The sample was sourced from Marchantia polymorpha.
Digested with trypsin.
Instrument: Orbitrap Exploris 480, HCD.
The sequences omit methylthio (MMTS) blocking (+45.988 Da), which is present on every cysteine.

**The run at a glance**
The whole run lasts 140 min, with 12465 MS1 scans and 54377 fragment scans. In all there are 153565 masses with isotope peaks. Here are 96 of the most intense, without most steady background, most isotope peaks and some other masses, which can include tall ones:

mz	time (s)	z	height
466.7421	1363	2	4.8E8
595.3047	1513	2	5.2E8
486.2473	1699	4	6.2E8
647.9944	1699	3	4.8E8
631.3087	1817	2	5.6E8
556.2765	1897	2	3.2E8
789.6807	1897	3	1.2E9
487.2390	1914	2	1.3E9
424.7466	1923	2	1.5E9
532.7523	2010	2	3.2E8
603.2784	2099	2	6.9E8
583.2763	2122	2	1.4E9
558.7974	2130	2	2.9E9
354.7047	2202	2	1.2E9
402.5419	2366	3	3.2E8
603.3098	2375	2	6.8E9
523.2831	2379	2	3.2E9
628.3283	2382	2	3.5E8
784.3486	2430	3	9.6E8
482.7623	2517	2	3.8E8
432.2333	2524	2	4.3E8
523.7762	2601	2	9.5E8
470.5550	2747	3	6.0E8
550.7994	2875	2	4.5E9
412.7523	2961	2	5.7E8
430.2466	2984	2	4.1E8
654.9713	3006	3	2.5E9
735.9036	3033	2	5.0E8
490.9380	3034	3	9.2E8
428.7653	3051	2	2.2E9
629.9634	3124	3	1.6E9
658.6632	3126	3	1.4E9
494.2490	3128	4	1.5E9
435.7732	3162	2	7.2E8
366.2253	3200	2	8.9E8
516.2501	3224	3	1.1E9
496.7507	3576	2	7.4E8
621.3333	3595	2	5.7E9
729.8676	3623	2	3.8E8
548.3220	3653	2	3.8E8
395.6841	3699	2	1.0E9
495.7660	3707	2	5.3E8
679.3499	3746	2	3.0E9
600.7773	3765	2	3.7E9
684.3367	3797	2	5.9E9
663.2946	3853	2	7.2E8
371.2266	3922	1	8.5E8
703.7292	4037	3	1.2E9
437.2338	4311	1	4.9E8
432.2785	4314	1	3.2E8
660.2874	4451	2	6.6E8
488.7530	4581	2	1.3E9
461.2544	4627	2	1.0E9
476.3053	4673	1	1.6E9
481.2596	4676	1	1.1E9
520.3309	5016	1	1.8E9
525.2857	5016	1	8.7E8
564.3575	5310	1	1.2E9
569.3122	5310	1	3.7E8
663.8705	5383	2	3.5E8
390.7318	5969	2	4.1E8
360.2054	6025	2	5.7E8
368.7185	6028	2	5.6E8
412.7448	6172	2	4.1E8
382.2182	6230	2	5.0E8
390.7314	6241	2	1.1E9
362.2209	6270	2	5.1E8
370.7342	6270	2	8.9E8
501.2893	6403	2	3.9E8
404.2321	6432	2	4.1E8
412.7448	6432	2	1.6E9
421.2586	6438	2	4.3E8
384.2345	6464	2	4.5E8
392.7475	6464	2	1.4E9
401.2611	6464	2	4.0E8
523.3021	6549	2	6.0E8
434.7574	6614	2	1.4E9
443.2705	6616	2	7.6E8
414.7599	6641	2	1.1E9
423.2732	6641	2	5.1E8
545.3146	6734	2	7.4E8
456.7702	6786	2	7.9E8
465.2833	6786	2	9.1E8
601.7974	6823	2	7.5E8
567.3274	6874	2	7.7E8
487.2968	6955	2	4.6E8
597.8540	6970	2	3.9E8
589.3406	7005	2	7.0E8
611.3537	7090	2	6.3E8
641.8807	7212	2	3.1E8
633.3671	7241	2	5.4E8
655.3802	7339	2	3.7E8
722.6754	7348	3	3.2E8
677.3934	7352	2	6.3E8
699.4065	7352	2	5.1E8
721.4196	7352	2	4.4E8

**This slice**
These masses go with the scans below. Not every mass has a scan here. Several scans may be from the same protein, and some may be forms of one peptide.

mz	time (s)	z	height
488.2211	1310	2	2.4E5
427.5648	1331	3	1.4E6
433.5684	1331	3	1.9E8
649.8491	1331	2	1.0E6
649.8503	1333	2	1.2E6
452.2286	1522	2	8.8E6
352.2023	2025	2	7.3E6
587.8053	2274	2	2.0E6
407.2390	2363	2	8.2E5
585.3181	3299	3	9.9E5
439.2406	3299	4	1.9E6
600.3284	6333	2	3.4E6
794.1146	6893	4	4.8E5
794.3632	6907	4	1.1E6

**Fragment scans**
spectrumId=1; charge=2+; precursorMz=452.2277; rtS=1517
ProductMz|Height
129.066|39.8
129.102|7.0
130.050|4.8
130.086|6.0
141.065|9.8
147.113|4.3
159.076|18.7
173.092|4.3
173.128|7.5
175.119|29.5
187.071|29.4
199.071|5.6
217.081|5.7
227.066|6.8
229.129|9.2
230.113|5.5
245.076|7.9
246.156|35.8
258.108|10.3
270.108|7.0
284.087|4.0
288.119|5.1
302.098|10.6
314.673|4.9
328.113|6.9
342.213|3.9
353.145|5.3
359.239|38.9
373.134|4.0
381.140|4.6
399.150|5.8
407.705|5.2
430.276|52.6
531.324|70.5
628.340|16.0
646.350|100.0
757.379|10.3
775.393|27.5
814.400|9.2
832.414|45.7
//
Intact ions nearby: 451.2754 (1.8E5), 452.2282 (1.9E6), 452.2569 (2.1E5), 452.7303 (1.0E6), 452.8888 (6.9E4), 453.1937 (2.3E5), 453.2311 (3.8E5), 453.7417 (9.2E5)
Match: AGEDTAIAR
Certainty: confident, 99%
Protein: Uncharacterized protein (AXG93_4486s1110, A0A176W938)
Identified fragments: 129.066 b2+ | 159.076 internal-GE-CO | 173.092 internal-TA | 175.119 y1+ | 187.071 internal-GE | 199.071 internal-DT-H2O | 217.081 internal-DT | 227.066 internal-ED-H2O | 229.129 y2-NH3+ | 230.113 a3+ | 245.076 internal-ED | 246.156 y2+ | 258.108 b3+ | 270.108 internal-DTA-H2O | 284.087 internal-GED-H2O | 288.119 internal-DTA | 302.098 internal-GED | 314.673 y6-H2O++ | 342.213 y3-NH3+ | 359.239 y3+ | 373.134 b4+ | 407.705 y8-H2O++ | 430.276 y4+ | 531.324 y5+ | 628.340 y6-H2O+ | 646.350 y6+ | 757.379 y7-H2O+ | 775.393 y7+ | 814.400 y8-H2O+ | 832.414 y8+

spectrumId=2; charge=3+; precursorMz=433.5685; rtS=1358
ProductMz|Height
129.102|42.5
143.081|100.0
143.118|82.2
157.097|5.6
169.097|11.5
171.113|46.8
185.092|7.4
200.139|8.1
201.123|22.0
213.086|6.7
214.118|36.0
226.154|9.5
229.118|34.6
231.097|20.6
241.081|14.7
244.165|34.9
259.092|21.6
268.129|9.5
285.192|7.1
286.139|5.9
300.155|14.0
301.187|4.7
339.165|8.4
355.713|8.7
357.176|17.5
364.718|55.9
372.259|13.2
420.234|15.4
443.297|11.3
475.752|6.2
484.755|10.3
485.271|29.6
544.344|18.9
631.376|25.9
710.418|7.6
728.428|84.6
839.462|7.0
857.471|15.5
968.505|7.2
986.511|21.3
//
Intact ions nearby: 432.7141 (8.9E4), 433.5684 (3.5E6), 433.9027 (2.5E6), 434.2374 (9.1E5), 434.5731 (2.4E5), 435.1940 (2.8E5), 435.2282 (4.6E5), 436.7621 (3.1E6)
Match: AAAVEEPSTAKPK
Certainty: confident, 99%
Protein: Uncharacterized protein (AXG93_4486s1110, A0A176W938)
Identified fragments: 129.102 y1-H2O+ | 143.081 b2+ | 143.118 internal-AV-CO | 157.097 internal-PS-CO | 171.113 internal-AV | 185.092 internal-PS | 200.139 internal-AK | 201.123 internal-VE-CO | 214.118 b3+ | 226.154 y2-H2O+ | 229.118 internal-VE | 231.097 internal-EE-CO | 241.081 internal-EE-H2O | 244.165 y2+ | 259.092 internal-EE | 268.129 internal-PST-H2O | 286.139 internal-PST | 300.155 internal-AVE | 301.187 internal-TAK | 355.713 y7-H2O++ | 357.176 internal-PSTA | 364.718 y7++ | 372.259 y3+ | 420.234 y8-H2O++ | 443.297 y4+ | 484.755 y9-H2O++ | 485.271 internal-PSTAK | 544.344 y5+ | 631.376 y6+ | 710.418 y7-H2O+ | 728.428 y7+ | 839.462 y8-H2O+ | 857.471 y8+ | 968.505 y9-H2O+ | 986.511 y9+

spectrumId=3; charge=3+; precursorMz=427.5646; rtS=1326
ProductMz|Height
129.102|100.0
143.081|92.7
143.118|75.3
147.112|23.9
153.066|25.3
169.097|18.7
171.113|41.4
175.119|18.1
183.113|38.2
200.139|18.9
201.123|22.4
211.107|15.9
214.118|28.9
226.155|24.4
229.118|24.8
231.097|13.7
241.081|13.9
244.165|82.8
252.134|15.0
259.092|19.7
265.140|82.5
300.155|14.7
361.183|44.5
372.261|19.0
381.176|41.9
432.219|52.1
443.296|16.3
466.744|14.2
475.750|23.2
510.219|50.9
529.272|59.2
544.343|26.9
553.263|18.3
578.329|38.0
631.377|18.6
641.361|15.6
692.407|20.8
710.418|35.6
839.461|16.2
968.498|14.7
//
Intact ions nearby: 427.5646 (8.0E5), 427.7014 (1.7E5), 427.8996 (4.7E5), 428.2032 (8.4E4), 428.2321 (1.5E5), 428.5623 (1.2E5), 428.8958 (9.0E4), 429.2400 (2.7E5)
Match: not identified

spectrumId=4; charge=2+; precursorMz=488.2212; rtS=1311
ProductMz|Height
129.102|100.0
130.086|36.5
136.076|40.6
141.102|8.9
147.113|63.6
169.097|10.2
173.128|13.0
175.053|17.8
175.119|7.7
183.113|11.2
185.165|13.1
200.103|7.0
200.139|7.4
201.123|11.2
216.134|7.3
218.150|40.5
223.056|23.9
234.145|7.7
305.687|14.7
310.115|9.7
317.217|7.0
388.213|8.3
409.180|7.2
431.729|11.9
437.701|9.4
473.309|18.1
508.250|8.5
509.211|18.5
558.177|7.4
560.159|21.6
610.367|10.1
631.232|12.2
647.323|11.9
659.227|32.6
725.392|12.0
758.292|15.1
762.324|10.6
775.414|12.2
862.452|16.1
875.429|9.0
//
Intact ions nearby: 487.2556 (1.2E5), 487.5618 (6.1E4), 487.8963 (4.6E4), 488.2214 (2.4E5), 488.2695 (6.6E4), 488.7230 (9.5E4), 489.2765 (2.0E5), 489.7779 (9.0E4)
Match: TCDHGVVAK
Certainty: confident, 99%
Protein: Uncharacterized protein (AXG93_4486s1110, A0A176W938)
Identified fragments: 129.102 y1-H2O+ | 130.086 y1-NH3+ | 147.113 y1+ | 200.139 y2-H2O+ | 201.123 y2-NH3+ | 218.150 y2+ | 223.056 a2+ | 305.687 y6++ | 310.115 internal-DHG | 317.217 y3+ | 409.180 internal-DHGV | 437.701 y8++ | 473.309 y5+ | 560.159 b5+ | 610.367 y6+ | 631.232 a6+ | 659.227 b6+ | 725.392 y7+ | 758.292 b7+

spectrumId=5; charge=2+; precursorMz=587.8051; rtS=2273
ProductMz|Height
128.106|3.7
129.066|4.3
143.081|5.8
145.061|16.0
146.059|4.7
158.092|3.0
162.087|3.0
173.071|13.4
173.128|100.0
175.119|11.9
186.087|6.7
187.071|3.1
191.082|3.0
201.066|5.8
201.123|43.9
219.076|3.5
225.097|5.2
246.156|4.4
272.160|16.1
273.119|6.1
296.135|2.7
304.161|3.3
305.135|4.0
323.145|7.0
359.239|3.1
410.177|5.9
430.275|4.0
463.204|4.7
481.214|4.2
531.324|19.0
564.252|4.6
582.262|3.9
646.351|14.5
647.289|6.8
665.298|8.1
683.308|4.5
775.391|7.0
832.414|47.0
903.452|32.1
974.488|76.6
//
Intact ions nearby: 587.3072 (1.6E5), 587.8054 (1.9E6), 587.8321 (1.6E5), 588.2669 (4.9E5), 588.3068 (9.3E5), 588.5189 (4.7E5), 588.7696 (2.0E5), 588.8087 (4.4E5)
Compared with scan 1, the neutral mass is about 271.15 Da heavier. Recurring here: that scan's y1+, y2+, y3+, y4+, y5+, y6+, y7+ and y8+.
Match: TVAAGEDTAIAR
Certainty: confident, 99%
Protein: Uncharacterized protein (AXG93_4486s1110, A0A176W938)
Identified fragments: 129.066 internal-AG | 143.081 internal-AA | 158.092 y1-NH3+ | 173.128 a2+ | 175.119 y1+ | 187.071 internal-GE | 201.123 b2+ | 246.156 y2+ | 272.160 b3+ | 359.239 y3+ | 430.275 y4+ | 531.324 y5+ | 646.351 y6+ | 775.391 y7+ | 832.414 y8+ | 903.452 y9+ | 974.488 y10+

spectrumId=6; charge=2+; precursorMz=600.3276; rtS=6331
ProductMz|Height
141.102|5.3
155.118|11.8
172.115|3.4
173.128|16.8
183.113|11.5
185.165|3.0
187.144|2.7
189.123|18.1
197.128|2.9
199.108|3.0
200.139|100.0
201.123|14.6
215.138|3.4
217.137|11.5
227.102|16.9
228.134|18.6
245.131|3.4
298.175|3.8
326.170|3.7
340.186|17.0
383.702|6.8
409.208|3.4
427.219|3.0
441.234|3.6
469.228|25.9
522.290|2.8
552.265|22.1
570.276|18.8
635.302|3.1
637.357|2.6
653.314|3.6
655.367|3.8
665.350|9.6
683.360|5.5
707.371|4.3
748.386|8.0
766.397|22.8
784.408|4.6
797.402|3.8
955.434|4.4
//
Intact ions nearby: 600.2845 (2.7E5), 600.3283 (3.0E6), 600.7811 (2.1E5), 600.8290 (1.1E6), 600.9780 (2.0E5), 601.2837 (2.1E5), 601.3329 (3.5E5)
Match: NIPELETITVA
Certainty: possible, 50%
Also possible: something else - possible, 50%
Protein: Uncharacterized protein (AXG93_4486s1110, A0A176W938), if the peptide is right
Identified fragments: 189.123 y2+ | 200.139 a2+ | 228.134 b2+ | 340.186 internal-IPE | 469.228 internal-PELE | 570.276 internal-PELET | 683.360 internal-PELETI | 797.402 b7+

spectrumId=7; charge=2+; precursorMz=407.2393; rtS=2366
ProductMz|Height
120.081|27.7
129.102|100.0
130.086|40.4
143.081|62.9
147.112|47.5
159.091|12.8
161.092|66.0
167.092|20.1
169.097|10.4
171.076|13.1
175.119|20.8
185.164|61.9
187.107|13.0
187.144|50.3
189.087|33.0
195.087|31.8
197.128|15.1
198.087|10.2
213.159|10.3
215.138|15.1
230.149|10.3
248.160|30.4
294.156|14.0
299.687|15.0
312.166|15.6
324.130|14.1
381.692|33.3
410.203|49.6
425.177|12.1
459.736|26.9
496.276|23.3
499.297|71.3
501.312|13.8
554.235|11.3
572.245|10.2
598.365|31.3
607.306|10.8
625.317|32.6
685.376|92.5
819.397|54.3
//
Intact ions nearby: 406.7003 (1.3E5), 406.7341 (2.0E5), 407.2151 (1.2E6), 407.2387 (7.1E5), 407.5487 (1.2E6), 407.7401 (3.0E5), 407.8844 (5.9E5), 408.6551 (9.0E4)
Match: KWGLGPR
Certainty: possible, 60%
Also possible: something else - possible, 40%
Protein: Uncharacterized protein (AXG93_4486s1110, A0A176W938), if the peptide is right
Identified fragments: 159.091 W immonium | 175.119 y1+ | 312.166 y3-NH3+ | 499.297 y5+ | 685.376 y6+

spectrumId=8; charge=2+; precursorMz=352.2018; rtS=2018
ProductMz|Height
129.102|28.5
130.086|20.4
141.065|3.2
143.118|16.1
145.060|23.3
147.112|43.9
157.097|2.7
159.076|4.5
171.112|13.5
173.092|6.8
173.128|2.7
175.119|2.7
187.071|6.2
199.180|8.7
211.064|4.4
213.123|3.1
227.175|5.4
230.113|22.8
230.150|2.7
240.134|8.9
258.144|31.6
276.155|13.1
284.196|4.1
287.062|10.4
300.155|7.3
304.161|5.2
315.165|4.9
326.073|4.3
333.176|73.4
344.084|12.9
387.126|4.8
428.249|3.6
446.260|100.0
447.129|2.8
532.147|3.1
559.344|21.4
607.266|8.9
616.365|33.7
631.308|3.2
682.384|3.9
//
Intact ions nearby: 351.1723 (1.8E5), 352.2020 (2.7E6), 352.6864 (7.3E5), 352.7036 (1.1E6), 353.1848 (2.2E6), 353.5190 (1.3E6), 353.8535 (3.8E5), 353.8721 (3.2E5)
Match: SGILGEK
Certainty: confident, 99%
Protein: Uncharacterized protein (AXG93_4486s1110, A0A176W938)
Identified fragments: 129.102 y1-H2O+ | 130.086 y1-NH3+ | 143.118 internal-GI-CO | 145.060 b2+ | 147.112 y1+ | 159.076 internal-GE-CO | 171.112 internal-GI | 187.071 internal-GE | 199.180 internal-IL-CO | 227.175 internal-IL | 230.150 a3+ | 240.134 b3-H2O+ | 258.144 b3+ | 276.155 y2+ | 284.196 internal-GIL | 300.155 internal-LGE | 315.165 y3-H2O+ | 333.176 y3+ | 428.249 b5+ | 446.260 y4+ | 559.344 y5+ | 616.365 y6+

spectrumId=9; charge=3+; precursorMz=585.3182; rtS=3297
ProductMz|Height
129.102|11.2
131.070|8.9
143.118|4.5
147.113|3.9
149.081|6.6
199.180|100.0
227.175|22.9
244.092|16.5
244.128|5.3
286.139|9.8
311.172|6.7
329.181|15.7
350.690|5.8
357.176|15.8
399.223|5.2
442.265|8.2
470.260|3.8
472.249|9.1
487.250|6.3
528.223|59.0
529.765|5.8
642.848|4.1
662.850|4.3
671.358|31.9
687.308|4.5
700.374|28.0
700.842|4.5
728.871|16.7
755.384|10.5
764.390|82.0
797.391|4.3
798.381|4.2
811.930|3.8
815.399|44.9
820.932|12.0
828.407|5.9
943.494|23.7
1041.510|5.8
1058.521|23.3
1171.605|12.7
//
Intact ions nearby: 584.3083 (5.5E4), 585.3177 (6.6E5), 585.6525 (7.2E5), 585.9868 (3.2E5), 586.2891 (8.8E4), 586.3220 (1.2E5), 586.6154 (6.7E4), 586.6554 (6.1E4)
Match: LIADGLLDKN(deam)GRPNEK
Certainty: confident, 99%
Protein: Uncharacterized protein (AXG93_4486s1110, A0A176W938)
Identified fragments: 129.102 y1-H2O+ | 147.113 y1+ | 199.180 a2+ | 227.175 b2+ | 244.092 internal-NE | 244.128 y4++ | 286.139 internal-DGL | 350.690 y6++ | 357.176 internal-IADG | 399.223 internal-DGLL | 442.265 a5+ | 470.260 b5+ | 472.249 y8++ | 487.250 y4+ | 529.765 y9++ | 642.848 y11++ | 662.850 y12-NH3++ | 671.358 y12++ | 700.374 y6+ | 728.871 y13++ | 755.384 y14-H2O++ | 764.390 y14++ | 797.391 y7-H2O+ | 811.930 y15-H2O++ | 815.399 y7+ | 820.932 y15++ | 943.494 y8+ | 1058.521 y9+ | 1171.605 y10+

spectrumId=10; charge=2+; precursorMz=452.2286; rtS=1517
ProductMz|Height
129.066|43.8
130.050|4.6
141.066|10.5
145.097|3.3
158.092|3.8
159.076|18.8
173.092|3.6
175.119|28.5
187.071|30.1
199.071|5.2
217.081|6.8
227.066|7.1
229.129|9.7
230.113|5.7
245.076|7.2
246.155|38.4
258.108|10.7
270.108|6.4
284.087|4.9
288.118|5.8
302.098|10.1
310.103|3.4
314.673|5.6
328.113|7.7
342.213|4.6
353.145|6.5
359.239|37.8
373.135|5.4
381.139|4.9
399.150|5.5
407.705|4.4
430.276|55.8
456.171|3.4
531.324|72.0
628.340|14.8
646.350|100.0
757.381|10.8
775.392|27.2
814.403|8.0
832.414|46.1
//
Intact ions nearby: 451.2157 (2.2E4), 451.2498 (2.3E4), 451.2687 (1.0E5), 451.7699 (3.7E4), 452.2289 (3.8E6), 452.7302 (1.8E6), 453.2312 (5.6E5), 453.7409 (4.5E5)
The same precursor as scan 1 and at about the same time. Shared peaks include that scan's y1+, y2+, y3+, y4+, y5+, y6+, y7+ and y8+.
Match: AGEDTAIAR
Certainty: confident, 99%
Protein: Uncharacterized protein (AXG93_4486s1110, A0A176W938)
Identified fragments: 129.066 b2+ | 145.097 internal-TA-CO | 158.092 y1-NH3+ | 159.076 internal-GE-CO | 173.092 internal-TA | 175.119 y1+ | 187.071 internal-GE | 199.071 internal-DT-H2O | 217.081 internal-DT | 227.066 internal-ED-H2O | 229.129 y2-NH3+ | 230.113 a3+ | 245.076 internal-ED | 246.155 y2+ | 258.108 b3+ | 270.108 internal-DTA-H2O | 284.087 internal-GED-H2O | 288.118 internal-DTA | 302.098 internal-GED | 314.673 y6-H2O++ | 342.213 y3-NH3+ | 359.239 y3+ | 373.135 b4+ | 407.705 y8-H2O++ | 430.276 y4+ | 456.171 b5-H2O+ | 531.324 y5+ | 628.340 y6-H2O+ | 646.350 y6+ | 757.381 y7-H2O+ | 775.392 y7+ | 814.403 y8-H2O+ | 832.414 y8+

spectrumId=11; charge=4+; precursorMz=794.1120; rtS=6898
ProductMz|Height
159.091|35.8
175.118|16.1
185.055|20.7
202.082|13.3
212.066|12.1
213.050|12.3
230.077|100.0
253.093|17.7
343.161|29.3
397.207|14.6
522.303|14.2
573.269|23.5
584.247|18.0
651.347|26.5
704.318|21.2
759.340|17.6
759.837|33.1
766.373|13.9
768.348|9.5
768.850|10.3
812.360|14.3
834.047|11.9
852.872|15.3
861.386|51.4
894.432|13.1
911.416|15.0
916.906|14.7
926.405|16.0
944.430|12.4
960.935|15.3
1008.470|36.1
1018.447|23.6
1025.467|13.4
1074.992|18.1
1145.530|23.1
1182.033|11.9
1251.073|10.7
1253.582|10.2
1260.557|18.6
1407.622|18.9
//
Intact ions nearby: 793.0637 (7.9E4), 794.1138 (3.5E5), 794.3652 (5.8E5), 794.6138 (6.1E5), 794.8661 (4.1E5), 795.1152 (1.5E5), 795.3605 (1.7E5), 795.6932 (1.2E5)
Match: DNLVTMHDVLDAQWQFDHNQDEAYLR
Certainty: confident, 99%
Protein: Uncharacterized protein (AXG93_4486s1110, A0A176W938)
Identified fragments: 159.091 W immonium | 175.118 y1+ | 202.082 a2+ | 212.066 b2-H2O+ | 213.050 b2-NH3+ | 230.077 b2+ | 253.093 internal-HD | 343.161 b3+ | 522.303 y4+ | 573.269 y9++ | 651.347 y5+ | 704.318 y11++ | 759.340 y12-H2O++ | 759.837 y12-NH3++ | 766.373 y6+ | 768.348 y12++ | 768.850 y12++ iso1 | 834.047 y20+++ | 852.872 y13-NH3++ | 861.386 y13++ | 894.432 y7+ | 911.416 y22+++ | 916.906 y14-NH3++ | 926.405 b8+ | 944.430 y23+++ | 960.935 y15++ | 1008.470 y8+ | 1018.447 y16++ | 1025.467 b9+ | 1074.992 y17++ | 1145.530 y9+ | 1182.033 y19++ | 1253.582 b11+ | 1260.557 y10+ | 1407.622 y11+

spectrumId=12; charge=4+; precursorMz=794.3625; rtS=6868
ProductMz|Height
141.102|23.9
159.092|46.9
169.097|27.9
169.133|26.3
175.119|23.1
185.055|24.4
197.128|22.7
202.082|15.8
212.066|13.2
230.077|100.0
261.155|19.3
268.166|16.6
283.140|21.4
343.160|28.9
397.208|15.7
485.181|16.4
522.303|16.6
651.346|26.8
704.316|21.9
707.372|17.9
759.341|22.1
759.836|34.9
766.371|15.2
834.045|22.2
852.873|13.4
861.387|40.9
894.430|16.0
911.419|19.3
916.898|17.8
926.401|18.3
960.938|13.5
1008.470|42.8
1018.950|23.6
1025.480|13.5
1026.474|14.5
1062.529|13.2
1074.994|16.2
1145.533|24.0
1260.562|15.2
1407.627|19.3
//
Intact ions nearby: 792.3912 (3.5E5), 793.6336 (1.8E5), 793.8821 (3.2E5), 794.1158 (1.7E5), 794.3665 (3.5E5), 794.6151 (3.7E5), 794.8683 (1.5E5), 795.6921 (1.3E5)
Match: DNLVTMHDVLDAQWQFDHNQDEAYLR selected as M+1
Certainty: confident, 99%
Protein: Uncharacterized protein (AXG93_4486s1110, A0A176W938)
Identified fragments: 159.092 W immonium | 175.119 y1+ | 202.082 a2+ | 212.066 b2-H2O+ | 230.077 b2+ | 343.160 b3+ | 485.181 internal-TMHD | 522.303 y4+ | 651.346 y5+ | 704.316 y11++ | 759.341 y12-H2O++ | 759.836 y12-NH3++ | 766.371 y6+ | 834.045 y20+++ | 852.873 y13-NH3++ | 861.387 y13++ | 894.430 y7+ | 911.419 y22+++ | 916.898 y14-NH3++ | 926.401 b8+ | 960.938 y15++ | 1008.470 y8+ | 1025.480 b9+ | 1074.994 y17++ | 1145.533 y9+ | 1260.562 y10+ | 1407.627 y11+

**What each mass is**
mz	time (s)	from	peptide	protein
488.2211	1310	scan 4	TCDHGVVAK	Uncharacterized protein (A0A176W938)
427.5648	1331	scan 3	unassigned	-
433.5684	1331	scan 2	AAAVEEPSTAKPK	Uncharacterized protein (A0A176W938)
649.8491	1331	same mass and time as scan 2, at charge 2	AAAVEEPSTAKPK	Uncharacterized protein (A0A176W938)
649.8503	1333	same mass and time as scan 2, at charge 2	AAAVEEPSTAKPK	Uncharacterized protein (A0A176W938)
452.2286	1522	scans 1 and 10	AGEDTAIAR	Uncharacterized protein (A0A176W938)
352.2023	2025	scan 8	SGILGEK	Uncharacterized protein (A0A176W938)
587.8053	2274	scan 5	TVAAGEDTAIAR	Uncharacterized protein (A0A176W938)
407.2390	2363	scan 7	KWGLGPR (uncertain)	Uncharacterized protein (A0A176W938), if the peptide is right
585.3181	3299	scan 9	LIADGLLDKN(deam)GRPNEK	Uncharacterized protein (A0A176W938)
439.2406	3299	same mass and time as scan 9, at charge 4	LIADGLLDKN(deam)GRPNEK	Uncharacterized protein (A0A176W938)
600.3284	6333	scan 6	NIPELETITVA (only a guess)	Uncharacterized protein (A0A176W938), if the peptide is right
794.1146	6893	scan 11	DNLVTMHDVLDAQWQFDHNQDEAYLR	Uncharacterized protein (A0A176W938)
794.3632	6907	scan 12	DNLVTMHDVLDAQWQFDHNQDEAYLR selected as M+1	Uncharacterized protein (A0A176W938)

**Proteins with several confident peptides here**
- Scans 1, 2, 4, 5, 8, 9, 10, 11 and 12: 7 peptides of Uncharacterized protein (AXG93_4486s1110, A0A176W938). These scans cover residues 219-251, 325-333, 360-375 and 391-415 of its 557 residues. Scans 6 and 7 may belong here too.